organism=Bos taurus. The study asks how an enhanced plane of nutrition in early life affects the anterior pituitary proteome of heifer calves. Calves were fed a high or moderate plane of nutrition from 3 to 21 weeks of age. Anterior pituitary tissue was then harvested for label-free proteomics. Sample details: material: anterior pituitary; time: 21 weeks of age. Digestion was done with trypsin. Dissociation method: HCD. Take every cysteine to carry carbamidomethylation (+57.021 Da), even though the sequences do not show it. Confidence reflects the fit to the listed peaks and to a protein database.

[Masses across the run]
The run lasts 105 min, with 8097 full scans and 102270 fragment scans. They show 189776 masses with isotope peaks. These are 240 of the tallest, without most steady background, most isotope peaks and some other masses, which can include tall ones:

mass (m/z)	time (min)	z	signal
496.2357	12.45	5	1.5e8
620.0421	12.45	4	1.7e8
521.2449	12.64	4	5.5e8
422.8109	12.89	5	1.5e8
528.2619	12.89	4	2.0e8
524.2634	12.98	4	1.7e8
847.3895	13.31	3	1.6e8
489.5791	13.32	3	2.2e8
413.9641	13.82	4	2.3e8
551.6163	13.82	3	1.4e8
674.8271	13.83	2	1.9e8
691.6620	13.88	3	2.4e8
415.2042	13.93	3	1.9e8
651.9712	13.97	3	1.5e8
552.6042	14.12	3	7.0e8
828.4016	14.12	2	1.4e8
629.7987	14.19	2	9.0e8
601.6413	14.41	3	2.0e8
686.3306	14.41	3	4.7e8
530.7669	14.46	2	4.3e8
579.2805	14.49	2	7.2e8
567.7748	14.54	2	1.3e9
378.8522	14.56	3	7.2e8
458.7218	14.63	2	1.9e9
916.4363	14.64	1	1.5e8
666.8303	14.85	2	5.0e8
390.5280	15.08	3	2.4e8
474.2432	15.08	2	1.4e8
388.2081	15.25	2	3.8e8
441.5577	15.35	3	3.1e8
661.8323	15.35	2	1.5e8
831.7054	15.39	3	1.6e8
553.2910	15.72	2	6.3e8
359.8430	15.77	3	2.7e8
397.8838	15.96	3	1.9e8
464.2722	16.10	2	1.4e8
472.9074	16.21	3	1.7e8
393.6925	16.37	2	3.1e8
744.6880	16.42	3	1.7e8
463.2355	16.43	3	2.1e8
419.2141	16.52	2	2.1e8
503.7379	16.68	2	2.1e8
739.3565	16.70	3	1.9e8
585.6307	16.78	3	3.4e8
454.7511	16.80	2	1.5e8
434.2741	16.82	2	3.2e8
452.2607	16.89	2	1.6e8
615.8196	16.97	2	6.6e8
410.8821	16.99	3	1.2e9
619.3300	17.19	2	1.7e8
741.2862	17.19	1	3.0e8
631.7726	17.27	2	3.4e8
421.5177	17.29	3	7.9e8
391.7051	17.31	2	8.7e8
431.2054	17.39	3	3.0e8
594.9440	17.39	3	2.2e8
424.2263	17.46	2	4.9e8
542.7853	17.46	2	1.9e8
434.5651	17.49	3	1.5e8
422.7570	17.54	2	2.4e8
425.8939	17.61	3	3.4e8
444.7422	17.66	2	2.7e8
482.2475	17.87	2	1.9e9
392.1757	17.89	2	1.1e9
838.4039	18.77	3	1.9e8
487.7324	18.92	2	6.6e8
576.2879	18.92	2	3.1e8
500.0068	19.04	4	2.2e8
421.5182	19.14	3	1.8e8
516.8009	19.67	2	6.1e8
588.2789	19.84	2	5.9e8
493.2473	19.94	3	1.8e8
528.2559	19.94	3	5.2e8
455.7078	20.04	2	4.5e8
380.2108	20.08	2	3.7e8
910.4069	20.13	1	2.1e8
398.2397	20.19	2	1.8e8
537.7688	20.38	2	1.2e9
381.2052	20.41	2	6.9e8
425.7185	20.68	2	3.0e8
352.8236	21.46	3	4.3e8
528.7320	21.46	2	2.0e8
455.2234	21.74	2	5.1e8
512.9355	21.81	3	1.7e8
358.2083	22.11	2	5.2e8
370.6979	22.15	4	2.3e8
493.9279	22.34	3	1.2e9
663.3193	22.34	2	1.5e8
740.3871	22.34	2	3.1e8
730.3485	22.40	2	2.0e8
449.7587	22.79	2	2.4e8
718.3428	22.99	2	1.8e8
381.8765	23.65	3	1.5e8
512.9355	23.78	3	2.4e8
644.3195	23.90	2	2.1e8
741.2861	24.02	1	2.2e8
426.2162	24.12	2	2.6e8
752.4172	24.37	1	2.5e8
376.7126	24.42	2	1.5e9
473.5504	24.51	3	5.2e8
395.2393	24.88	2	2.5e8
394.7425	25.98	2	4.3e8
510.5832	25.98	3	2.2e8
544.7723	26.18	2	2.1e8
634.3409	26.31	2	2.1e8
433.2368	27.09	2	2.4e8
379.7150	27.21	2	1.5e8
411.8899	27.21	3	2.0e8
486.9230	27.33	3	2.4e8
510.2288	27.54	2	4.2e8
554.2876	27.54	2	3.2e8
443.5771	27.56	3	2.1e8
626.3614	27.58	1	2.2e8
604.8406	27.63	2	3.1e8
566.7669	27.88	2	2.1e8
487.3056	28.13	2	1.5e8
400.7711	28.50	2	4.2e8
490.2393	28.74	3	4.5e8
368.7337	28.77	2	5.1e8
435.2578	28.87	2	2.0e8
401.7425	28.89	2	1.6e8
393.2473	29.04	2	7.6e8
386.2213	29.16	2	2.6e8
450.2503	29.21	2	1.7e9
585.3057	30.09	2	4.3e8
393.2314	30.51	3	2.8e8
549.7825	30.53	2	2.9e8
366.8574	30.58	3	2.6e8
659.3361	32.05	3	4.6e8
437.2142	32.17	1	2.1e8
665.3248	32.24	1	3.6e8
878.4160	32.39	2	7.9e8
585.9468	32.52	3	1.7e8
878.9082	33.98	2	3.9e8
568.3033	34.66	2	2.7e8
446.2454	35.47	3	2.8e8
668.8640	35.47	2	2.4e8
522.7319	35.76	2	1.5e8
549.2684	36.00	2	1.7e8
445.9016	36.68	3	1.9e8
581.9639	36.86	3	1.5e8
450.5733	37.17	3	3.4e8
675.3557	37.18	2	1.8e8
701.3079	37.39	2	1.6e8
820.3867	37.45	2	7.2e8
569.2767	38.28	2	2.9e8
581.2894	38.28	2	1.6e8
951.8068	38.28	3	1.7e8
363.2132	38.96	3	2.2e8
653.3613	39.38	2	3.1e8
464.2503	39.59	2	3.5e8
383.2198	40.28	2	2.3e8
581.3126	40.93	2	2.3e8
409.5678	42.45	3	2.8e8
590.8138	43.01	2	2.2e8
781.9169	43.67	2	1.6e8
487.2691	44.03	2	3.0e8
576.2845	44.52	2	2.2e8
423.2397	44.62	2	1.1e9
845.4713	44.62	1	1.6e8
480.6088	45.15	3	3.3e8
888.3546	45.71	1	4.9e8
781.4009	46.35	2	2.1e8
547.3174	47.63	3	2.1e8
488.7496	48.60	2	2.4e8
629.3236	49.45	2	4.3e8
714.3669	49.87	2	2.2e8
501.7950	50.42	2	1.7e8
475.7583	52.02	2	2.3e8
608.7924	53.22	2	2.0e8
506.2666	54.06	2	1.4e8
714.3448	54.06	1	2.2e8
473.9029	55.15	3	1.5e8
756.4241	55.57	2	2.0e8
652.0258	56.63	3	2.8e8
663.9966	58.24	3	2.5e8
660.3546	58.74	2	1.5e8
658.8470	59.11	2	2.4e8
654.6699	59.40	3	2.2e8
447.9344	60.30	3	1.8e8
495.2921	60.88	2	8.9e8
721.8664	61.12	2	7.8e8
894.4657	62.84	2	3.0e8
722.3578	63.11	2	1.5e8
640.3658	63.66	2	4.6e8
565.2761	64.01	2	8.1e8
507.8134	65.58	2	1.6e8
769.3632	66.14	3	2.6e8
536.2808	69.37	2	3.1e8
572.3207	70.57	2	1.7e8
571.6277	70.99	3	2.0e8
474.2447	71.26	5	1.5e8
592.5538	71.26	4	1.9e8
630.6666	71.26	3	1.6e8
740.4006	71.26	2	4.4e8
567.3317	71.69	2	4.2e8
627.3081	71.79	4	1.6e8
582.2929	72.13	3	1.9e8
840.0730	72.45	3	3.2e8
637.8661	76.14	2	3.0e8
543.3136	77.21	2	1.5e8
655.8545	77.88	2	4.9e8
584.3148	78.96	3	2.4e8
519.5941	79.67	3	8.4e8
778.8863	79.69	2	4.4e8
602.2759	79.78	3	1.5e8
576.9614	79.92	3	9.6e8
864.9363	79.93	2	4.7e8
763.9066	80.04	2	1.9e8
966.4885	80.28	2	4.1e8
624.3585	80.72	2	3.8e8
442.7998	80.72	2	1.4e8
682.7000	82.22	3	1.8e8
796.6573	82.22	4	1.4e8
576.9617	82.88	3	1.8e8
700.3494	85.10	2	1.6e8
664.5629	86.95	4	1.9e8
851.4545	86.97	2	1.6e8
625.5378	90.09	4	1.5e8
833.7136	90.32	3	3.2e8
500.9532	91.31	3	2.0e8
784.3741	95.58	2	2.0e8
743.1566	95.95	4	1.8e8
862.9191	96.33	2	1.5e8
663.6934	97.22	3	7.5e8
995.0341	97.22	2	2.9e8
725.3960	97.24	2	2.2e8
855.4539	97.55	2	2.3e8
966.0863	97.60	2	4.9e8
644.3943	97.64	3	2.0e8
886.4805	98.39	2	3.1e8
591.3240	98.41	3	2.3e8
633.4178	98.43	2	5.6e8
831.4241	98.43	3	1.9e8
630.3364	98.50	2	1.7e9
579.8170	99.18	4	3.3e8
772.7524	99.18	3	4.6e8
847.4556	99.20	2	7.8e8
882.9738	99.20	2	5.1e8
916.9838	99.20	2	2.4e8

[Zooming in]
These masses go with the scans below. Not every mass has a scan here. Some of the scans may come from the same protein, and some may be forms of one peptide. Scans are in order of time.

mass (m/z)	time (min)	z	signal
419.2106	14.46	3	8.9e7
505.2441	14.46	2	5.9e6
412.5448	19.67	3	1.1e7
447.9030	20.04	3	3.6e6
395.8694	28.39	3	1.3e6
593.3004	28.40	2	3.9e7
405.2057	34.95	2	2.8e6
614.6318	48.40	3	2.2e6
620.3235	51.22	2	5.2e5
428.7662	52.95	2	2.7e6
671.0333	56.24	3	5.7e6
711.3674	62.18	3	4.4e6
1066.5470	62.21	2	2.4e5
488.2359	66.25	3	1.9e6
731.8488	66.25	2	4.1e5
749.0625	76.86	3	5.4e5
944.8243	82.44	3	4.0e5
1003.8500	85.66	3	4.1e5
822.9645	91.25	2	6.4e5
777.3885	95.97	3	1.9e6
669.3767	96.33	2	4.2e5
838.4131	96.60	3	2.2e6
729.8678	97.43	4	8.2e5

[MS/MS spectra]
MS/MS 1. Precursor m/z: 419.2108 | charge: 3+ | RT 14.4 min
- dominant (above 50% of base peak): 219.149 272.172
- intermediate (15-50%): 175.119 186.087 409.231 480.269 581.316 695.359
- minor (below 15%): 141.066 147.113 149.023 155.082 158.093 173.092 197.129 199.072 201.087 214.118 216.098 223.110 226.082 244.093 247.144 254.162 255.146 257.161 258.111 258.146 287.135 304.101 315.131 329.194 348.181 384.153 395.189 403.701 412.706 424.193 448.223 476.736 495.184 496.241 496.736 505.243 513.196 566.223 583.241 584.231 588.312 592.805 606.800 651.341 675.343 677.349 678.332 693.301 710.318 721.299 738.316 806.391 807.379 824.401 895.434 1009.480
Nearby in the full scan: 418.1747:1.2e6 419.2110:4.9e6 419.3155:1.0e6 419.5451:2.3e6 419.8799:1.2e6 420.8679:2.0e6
Assigned peaks: int. TA-H2O = 155.082, y1-NH3 = 158.093, int. TA = 173.092, y1 = 175.119, int. GGA = 186.087, int. AE = 201.087, int. VGG = 214.118, int. NT = 216.098, a2 = 219.149, int. EN-H2O = 226.082, int. EN = 244.093, b2 = 247.144, y2-H2O = 254.162, y2-NH3 = 255.146, y2 = 272.172, int. NTA = 287.135, int. AEN = 315.131, y6²⁺ = 348.181, y7-H2O²⁺ = 403.701, y3 = 409.231, y7²⁺ = 412.706, int. NTAH = 424.193, y8²⁺ = 448.223, y9²⁺ = 476.736, y4 = 480.269, y10-H2O²⁺ = 496.241, y10-NH3²⁺ = 496.736, y10²⁺ = 505.243, y5 = 581.316, y6-H2O = 677.349, y6-NH3 = 678.332, y6 = 695.359, y7-H2O = 806.391, y7-NH3 = 807.379, y7 = 824.401, y8 = 895.434, y10 = 1009.480
Possible sequences:
- FVGGAENTAHPR, probability 99%

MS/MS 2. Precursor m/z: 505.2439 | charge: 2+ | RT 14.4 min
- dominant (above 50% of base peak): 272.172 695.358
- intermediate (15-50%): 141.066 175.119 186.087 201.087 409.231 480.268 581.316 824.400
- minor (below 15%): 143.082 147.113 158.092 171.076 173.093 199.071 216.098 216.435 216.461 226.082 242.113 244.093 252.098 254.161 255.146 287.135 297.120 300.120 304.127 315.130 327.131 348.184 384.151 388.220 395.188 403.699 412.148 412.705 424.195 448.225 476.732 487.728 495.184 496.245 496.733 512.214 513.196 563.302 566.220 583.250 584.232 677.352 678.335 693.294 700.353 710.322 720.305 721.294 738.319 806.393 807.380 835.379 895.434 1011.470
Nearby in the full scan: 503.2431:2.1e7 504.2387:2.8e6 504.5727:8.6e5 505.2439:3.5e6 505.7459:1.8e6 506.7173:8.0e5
Against scan 1, the neutral mass is about 246.14 Da lighter. The two peak together, so the shorter may have broken off the longer in the ion source. Shared peaks include that scan's y5, y6, y6²⁺, y7, y7²⁺, y8, y8²⁺ and y9²⁺.
Assigned peaks: a3 = 158.092, int. TA = 173.093, y1 = 175.119, b3 = 186.087, int. AE = 201.087, int. NT = 216.098, int. EN-H2O = 226.082, int. EN = 244.093, y2-H2O = 254.161, y2-NH3 = 255.146, y2 = 272.172, a4 = 287.135, b4-H2O = 297.120, b4 = 315.130, y6²⁺ = 348.184, y7-H2O²⁺ = 403.699, y3 = 409.231, b5-NH3 = 412.148, y7²⁺ = 412.705, int. NTAH = 424.195, y8²⁺ = 448.225, y9²⁺ = 476.732, y4 = 480.268, precursor-NH3²⁺ = 496.733, b6-H2O = 512.214, b6-NH3 = 513.196, y5-H2O = 563.302, y5 = 581.316, b7-H2O = 583.250, b7-NH3 = 584.232, y6-H2O = 677.352, y6-NH3 = 678.335, y6 = 695.358, a8 = 710.322, b8-H2O = 720.305, b8-NH3 = 721.294, b8 = 738.319, y7-H2O = 806.393, y7-NH3 = 807.380, y7 = 824.400, y8 = 895.434
Possible sequences:
- GGAENTAHPR, probability 99%

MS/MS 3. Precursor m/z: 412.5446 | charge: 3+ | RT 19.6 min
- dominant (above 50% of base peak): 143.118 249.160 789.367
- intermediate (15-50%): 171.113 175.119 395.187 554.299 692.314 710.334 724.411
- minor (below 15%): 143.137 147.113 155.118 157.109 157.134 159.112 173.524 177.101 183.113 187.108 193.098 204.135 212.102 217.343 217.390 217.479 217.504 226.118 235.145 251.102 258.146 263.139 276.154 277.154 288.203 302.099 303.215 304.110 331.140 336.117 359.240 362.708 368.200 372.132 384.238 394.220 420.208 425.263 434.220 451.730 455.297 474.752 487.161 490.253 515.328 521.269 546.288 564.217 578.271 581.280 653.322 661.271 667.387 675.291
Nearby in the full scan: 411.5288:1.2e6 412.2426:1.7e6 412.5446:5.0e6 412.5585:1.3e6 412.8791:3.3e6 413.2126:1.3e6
Assigned peaks: a2 = 143.118, y1 = 147.113, b2 = 171.113, int. PN = 212.102, int. VY-CO = 235.145, int. YL-CO = 249.160, int. VY = 263.139, int. YL = 277.154, y2 = 303.215, int. PNC = 372.132, y6²⁺ = 395.187, y7²⁺ = 451.730, int. PNCD = 487.161, y4 = 578.271, y5-NH3 = 675.291, y5 = 692.314, y6 = 789.367
Possible sequences:
- AVYLPNCDRK, probability 99%

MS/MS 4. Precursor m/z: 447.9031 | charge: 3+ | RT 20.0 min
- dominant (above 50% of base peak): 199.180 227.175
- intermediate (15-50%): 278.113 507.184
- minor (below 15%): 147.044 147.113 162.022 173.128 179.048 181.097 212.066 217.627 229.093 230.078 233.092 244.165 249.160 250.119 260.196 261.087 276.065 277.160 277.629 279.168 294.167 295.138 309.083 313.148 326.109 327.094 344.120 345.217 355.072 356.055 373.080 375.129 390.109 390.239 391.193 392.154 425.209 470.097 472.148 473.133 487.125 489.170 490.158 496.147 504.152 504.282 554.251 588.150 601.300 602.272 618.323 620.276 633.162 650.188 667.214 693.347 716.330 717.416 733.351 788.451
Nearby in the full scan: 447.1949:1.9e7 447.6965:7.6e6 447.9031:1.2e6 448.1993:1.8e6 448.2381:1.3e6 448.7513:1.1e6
Assigned peaks: y1 = 147.113, y2 = 260.196, b4²⁺ = 277.629, b2 = 294.167, b5²⁺ = 313.148, b3 = 425.209, b4 = 554.251, y6 = 717.416, y7 = 788.451
Possible sequences:
- RHMEASLQELK, probability 90%

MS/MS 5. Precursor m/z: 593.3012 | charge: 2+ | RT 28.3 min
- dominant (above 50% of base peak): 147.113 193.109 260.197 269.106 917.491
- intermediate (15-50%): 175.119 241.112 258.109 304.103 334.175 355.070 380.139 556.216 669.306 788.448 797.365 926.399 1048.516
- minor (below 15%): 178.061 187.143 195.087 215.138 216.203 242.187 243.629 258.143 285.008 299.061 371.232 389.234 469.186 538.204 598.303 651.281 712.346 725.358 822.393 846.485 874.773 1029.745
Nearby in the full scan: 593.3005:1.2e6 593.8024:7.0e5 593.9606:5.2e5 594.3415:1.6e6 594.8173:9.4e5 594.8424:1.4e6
Compared with scan 4, the neutral mass is about 156.10 Da lighter. Recurring here: scan 4's y1, y2 and y7. Moved by the same mass: scan 4's b3 to 269.106 (b2 here).
Assigned peaks: y1 = 147.113, a2 = 241.112, y2-H2O = 242.187, int. QE = 258.109, y2 = 260.197, b2 = 269.106, y3-H2O = 371.232, b3-H2O = 380.139, y3 = 389.234, b4 = 469.186, b5-H2O = 538.204, b5 = 556.216, b6-H2O = 651.281, b6 = 669.306, y7 = 788.448, b7 = 797.365, y8 = 917.491, b8 = 926.399, y9 = 1048.516
Possible sequences:
- HMEASLQELK, probability 99%

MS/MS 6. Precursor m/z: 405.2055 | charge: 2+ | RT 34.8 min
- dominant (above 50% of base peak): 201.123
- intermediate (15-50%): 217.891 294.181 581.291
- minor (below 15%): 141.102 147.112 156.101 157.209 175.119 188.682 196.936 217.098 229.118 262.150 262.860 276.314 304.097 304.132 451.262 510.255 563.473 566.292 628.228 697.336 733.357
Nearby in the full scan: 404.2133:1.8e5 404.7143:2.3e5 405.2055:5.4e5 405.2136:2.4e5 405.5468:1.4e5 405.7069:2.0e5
Assigned peaks: y1 = 147.112, a2 = 201.123, b2 = 229.118, y2 = 294.181, y4 = 510.255, y5 = 581.291
Possible sequences:
- DIASEFK, probability 70%
- none of these, probability 30%

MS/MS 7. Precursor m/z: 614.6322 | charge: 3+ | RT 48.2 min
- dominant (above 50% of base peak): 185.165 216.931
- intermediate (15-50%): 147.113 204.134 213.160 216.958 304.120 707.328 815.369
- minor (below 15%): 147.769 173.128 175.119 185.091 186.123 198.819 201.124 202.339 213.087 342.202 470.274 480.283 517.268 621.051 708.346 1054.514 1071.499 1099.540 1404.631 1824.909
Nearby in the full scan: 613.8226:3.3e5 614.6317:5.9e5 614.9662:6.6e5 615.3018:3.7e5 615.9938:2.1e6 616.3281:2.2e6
Assigned peaks: y1 = 147.113, int. SP = 185.091, a2 = 185.165, y2-H2O = 186.123, y2 = 204.134, int. PD = 213.087, b2 = 213.160, b3 = 342.202, y4 = 480.283, y12²⁺ = 707.328, y14²⁺ = 815.369, y9 = 1054.514
Possible sequences:
- IVESPDFSKDEDYLGK, probability 90%

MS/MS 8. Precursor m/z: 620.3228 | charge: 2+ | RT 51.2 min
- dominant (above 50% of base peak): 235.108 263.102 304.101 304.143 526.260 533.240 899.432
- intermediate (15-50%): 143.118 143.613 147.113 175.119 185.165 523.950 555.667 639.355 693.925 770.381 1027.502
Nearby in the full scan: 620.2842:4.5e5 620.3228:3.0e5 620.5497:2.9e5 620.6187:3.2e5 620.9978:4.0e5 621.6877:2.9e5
Assigned peaks: y1 = 175.119, a2 = 185.165, y4 = 526.260, y5 = 639.355, y6 = 770.381, y7 = 899.432, y8 = 1027.502
Possible sequences:
- VLQEMLSTYR, probability 99%

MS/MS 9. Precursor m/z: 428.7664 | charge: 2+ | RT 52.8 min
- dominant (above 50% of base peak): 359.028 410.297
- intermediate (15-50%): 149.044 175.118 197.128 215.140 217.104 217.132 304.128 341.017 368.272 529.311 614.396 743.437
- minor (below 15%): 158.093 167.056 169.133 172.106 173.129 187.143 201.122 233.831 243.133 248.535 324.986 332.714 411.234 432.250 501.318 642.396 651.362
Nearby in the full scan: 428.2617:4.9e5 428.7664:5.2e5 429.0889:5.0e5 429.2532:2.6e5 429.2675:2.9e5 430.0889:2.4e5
Assigned peaks: y1-NH3 = 158.093, y1 = 175.118, a2 = 187.143, b2-H2O = 197.128, b2 = 215.140, y4 = 432.250, y5 = 529.311, y6 = 642.396, y7 = 743.437
Possible sequences:
- ITLPSIGR, probability 90%

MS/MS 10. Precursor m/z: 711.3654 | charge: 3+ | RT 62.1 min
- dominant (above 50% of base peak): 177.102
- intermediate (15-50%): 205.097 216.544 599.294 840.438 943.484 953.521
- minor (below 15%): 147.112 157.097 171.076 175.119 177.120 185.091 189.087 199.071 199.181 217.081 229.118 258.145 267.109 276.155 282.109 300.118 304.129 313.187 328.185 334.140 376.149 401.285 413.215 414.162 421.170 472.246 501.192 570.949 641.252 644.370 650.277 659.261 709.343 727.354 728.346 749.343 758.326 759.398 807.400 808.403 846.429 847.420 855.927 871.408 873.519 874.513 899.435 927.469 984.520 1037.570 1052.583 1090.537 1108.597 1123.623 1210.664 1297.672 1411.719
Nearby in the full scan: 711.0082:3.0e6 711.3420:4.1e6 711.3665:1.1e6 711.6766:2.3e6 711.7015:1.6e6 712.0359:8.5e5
Assigned peaks: y1 = 175.119, b2 = 229.118, b3 = 328.185, y3 = 401.285, y8²⁺ = 472.246, y5 = 644.370, y6 = 759.398, y7 = 846.429, b8 = 927.469, y8 = 943.484, b9 = 1090.537
Possible sequences:
- IDVIKQDDYVPSDQDLLR, probability 99%

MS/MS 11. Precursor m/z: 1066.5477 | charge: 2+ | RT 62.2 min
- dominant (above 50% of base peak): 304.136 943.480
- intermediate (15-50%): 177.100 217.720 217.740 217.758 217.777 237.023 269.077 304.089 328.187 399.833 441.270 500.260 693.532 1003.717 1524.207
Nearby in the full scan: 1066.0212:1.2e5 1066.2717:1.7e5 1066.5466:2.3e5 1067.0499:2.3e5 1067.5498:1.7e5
Assigned peaks: b3 = 328.187, b4 = 441.270, y8 = 943.480
Possible sequences:
- IDVIKQDDYVPSDQDLLR, probability 60%
- none of these, probability 40%

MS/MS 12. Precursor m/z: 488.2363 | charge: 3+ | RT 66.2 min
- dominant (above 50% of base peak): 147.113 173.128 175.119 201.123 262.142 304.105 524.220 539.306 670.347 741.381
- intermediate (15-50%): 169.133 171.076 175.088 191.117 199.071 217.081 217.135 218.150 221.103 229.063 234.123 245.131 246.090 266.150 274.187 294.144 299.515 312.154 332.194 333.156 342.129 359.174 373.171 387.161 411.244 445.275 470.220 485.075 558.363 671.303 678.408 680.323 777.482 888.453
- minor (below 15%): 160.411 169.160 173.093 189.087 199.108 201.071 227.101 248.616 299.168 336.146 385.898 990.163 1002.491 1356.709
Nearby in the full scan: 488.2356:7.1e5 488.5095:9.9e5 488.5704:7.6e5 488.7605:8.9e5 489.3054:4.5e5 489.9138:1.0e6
Assigned peaks: y1 = 175.119, a2 = 189.087, b2-H2O = 199.071, b2 = 217.081, y2 = 274.187, b3-H2O = 312.154, int. NFA = 333.156, int. LMN = 359.174, y3 = 411.244, y4 = 539.306, y5 = 670.347, y6 = 741.381, y7 = 888.453, y8 = 1002.491
Possible sequences:
- ESLMNFAMQHVR, probability 99%

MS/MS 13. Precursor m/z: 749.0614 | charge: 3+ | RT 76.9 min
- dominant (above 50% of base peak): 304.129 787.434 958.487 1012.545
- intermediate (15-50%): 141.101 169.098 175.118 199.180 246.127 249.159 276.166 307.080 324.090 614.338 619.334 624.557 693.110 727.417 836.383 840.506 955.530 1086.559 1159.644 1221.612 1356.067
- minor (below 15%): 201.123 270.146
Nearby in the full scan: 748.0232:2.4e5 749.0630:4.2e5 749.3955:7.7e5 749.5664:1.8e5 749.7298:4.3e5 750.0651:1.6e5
Assigned peaks: int. PA-CO = 141.101, int. PA = 169.098, y1 = 175.118, int. PAT = 270.146, y2 = 276.166, b6 = 614.338, y5 = 619.334, b7 = 727.417, y7 = 787.434, b8 = 840.506, b9 = 955.530, y9 = 958.487, b10 = 1012.545, y10 = 1086.559, b11 = 1159.644
Possible sequences:
- RPVGGFLLDGFQGNPATLETR, probability 99%

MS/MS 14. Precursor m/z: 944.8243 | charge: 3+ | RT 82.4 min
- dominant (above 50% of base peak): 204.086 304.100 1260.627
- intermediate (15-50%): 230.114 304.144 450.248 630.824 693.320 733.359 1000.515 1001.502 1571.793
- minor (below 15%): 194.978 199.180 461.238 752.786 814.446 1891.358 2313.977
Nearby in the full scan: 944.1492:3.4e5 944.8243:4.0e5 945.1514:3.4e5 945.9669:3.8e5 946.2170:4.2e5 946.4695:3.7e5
Assigned peaks: no assignments
Possible sequences: unknown

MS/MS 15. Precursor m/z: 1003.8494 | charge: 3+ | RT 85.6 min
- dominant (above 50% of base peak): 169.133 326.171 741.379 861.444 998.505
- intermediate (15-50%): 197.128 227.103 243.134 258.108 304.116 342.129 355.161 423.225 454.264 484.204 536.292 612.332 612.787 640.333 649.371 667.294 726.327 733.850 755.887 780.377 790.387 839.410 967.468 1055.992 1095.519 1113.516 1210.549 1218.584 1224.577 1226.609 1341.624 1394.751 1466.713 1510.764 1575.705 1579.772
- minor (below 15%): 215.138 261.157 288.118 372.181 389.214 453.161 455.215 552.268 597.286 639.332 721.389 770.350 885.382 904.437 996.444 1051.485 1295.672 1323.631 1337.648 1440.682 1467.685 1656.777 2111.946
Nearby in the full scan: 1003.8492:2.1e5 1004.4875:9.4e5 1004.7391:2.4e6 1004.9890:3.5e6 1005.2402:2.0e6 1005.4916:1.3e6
Assigned peaks: no assignments
Possible sequences: no confident match

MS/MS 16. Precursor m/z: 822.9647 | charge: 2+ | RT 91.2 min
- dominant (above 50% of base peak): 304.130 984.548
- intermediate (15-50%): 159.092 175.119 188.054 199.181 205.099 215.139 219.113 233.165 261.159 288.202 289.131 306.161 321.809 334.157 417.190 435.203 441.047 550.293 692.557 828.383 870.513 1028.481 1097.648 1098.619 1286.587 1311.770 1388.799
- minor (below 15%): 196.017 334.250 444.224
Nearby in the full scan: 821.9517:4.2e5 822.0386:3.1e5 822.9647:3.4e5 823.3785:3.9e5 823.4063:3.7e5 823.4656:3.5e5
Assigned peaks: immonium W = 159.092, y1 = 175.119, y2 = 288.202, a2 = 306.161, b2 = 334.157, b3-H2O = 417.190, b3 = 435.203, y8 = 870.513, y9 = 984.548, y10 = 1097.648, y12 = 1311.770
Possible sequences:
- WFTLINGQGQVLLR, probability 99%

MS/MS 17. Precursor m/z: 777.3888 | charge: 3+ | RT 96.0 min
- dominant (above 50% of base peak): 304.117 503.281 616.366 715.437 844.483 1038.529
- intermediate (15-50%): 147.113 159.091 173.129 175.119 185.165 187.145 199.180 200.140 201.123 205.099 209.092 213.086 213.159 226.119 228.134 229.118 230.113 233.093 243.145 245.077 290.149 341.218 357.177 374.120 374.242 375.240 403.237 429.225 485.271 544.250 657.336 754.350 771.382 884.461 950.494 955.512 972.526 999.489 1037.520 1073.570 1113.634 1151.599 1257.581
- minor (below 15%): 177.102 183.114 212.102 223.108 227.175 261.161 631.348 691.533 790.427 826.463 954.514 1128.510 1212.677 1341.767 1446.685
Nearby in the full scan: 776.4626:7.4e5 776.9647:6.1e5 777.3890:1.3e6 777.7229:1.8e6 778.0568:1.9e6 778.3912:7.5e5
Assigned peaks: y1 = 147.113, immonium W = 159.091, int. VL-CO = 185.165, int. LN-CO = 200.140, int. DL-CO = 201.123, int. TQ-H2O = 212.102, int. VL = 213.159, b2-NH3 = 226.119, int. LN = 228.134, int. DL = 229.118, int. TQ = 230.113, b2 = 243.145, int. DE = 245.077, int. LNI = 341.218, int. QEV = 357.177, int. DEE = 374.120, y3 = 374.242, b3 = 429.225, y4-H2O = 485.271, y4 = 503.281, b4 = 544.250, y5 = 616.366, b5 = 657.336, y6 = 715.437, b6-NH3 = 754.350, b6 = 771.382, y7-H2O = 826.463, y7 = 844.483, b7 = 884.461, y8-H2O = 954.514, y8-NH3 = 955.512, y8 = 972.526, b8 = 999.489, y9 = 1073.570, b10 = 1257.581, y12 = 1446.685
Possible sequences:
- NKWDLNIDEETQEVLENLK, probability 99%

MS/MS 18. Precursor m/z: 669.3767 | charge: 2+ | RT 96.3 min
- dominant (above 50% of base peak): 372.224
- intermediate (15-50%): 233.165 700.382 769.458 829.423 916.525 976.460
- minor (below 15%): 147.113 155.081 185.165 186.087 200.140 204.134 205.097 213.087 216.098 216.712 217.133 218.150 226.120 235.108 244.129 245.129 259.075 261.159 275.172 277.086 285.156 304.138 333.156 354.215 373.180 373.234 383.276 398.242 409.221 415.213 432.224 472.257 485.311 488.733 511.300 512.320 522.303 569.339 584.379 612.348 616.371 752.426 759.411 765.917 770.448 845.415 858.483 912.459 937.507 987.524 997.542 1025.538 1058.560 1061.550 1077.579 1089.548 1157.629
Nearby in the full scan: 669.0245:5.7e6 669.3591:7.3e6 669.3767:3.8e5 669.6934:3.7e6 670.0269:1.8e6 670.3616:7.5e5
Assigned peaks: y1 = 147.113, a2 = 233.165, b2 = 261.159, y6 = 616.371, b10-NH3 = 1061.550, y10 = 1077.579
Possible sequences:
- LFSNFLGADLLK, probability 90%
Probably co-isolated: RLLEGMEM[Oxidation]IFGQVIPGAK, 3+, precursor 669.02. Ions: y2 = 218.150, y3 = 275.172, y4 = 372.224, b3 = 383.276, y5 = 485.311, b4 = 512.320, b5 = 569.339, y6 = 584.379, b6 = 700.382, y8 = 769.458, b7 = 829.423, y9 = 916.525, b8 = 976.460, b9 = 1089.548

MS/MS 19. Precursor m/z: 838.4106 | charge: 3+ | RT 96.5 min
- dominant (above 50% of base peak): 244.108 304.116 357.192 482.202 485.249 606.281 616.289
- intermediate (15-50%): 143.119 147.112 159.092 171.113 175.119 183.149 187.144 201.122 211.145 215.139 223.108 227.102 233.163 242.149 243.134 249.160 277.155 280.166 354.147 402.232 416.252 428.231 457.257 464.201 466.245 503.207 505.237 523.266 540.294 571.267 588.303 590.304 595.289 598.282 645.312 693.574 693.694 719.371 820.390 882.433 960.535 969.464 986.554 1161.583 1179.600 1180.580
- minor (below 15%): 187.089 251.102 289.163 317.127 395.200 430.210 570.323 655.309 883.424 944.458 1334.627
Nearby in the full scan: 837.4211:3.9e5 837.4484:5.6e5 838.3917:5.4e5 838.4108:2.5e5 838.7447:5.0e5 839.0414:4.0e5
Assigned peaks: y1 = 175.119, a2 = 249.160, b2 = 277.155, y2 = 289.163, y4 = 505.237, y10²⁺ = 590.304, y5 = 606.281, y6 = 719.371, y7 = 882.433, y8 = 969.464, y10-H2O = 1161.583, y10 = 1179.600, b12 = 1334.627
Possible sequences:
- YILSDNSPAPEFPLSYLTSENR, probability 90%

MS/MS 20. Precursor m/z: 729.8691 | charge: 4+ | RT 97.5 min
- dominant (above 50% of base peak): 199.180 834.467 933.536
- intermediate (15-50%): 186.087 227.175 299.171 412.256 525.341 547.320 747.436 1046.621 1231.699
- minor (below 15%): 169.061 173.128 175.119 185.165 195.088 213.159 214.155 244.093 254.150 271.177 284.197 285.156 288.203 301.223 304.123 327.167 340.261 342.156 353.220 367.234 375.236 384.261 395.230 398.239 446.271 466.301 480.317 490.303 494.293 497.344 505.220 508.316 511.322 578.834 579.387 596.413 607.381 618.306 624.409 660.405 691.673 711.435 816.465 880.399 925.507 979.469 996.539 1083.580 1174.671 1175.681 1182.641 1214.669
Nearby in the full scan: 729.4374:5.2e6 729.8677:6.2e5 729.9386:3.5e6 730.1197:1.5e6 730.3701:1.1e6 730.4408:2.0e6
Assigned peaks: b2 = 195.088, b3 = 342.156, b4 = 505.220, b5 = 618.306, b7 = 880.399, y8 = 925.507, b8 = 979.469, y9 = 996.539, y10 = 1083.580, y11 = 1182.641
Possible sequences:
- GHFYIFDVLDQDGNIVSASEIQAHLK, probability 90%
Probably co-isolated: LIGQIVSSITASLR, 2+, precursor 729.44. Ions: y1 = 175.119, b2 = 227.175, b3 = 284.197, y2 = 288.203, y3 = 375.236, b4 = 412.256, y4 = 446.271, b5 = 525.341, y5 = 547.320, b6 = 624.409, y6 = 660.405, b7 = 711.435, y7 = 747.436, y8 = 834.467, y9 = 933.536, y10 = 1046.621, y11 = 1174.671, y12 = 1231.699

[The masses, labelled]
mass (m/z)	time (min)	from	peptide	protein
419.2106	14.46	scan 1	FVGGAENTAHPR	IGFBP5
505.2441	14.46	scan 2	GGAENTAHPR	IGFBP5
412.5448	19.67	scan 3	AVYLPNCDRK	IGFBP5
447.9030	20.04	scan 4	RHMEASLQELK	IGFBP5
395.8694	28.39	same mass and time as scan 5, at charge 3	HMEASLQELK	IGFBP5
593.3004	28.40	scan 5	HMEASLQELK	IGFBP5
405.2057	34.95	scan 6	DIASEFK (uncertain)	ATL3, if the peptide is right
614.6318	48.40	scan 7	IVESPDFSKDEDYLGK	SEC23IP
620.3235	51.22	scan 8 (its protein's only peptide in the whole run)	VLQEMLSTYR	GGA2 (rests on one peptide)
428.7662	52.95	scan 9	ITLPSIGR	SEC23IP
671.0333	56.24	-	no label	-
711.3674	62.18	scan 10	IDVIKQDDYVPSDQDLLR	GNAS
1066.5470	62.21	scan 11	IDVIKQDDYVPSDQDLLR (uncertain)	GNAS, if the peptide is right
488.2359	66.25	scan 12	ESLMNFAMQHVR	DNAJC10
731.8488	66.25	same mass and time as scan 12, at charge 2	ESLMNFAMQHVR	DNAJC10
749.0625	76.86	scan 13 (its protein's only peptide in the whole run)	RPVGGFLLDGFQGNPATLETR	QTRT2 (rests on one peptide)
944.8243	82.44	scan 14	no label	-
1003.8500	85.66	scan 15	no label	-
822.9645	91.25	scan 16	WFTLINGQGQVLLR	ESYT1
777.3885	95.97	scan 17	NKWDLNIDEETQEVLENLK	SDF4
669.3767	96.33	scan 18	LFSNFLGADLLK	a variant or close relative of TFCP2
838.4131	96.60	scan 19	YILSDNSPAPEFPLSYLTSENR	CPT2
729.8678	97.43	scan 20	GHFYIFDVLDQDGNIVSASEIQAHLK	CPT2

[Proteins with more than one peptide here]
- Scans 1, 2, 3, 4 and 5: 5 peptides of Insulin-like growth factor-binding protein 5 (IGFBP5, Q05717). These scans cover residues 164-175, 193-203 and 212-221 of its 271 residues.
- Scans 7 and 9: 2 peptides of SEC23-interacting protein (SEC23IP, A0AAA9TNE8). These scans cover residues 484-491 and 889-904 of its 966 residues.
- Scans 19 and 20: 2 peptides of Carnitine O-palmitoyltransferase 2, mitochondrial (CPT2, Q2KJB7). These scans cover residues 249-296 of its 658 residues.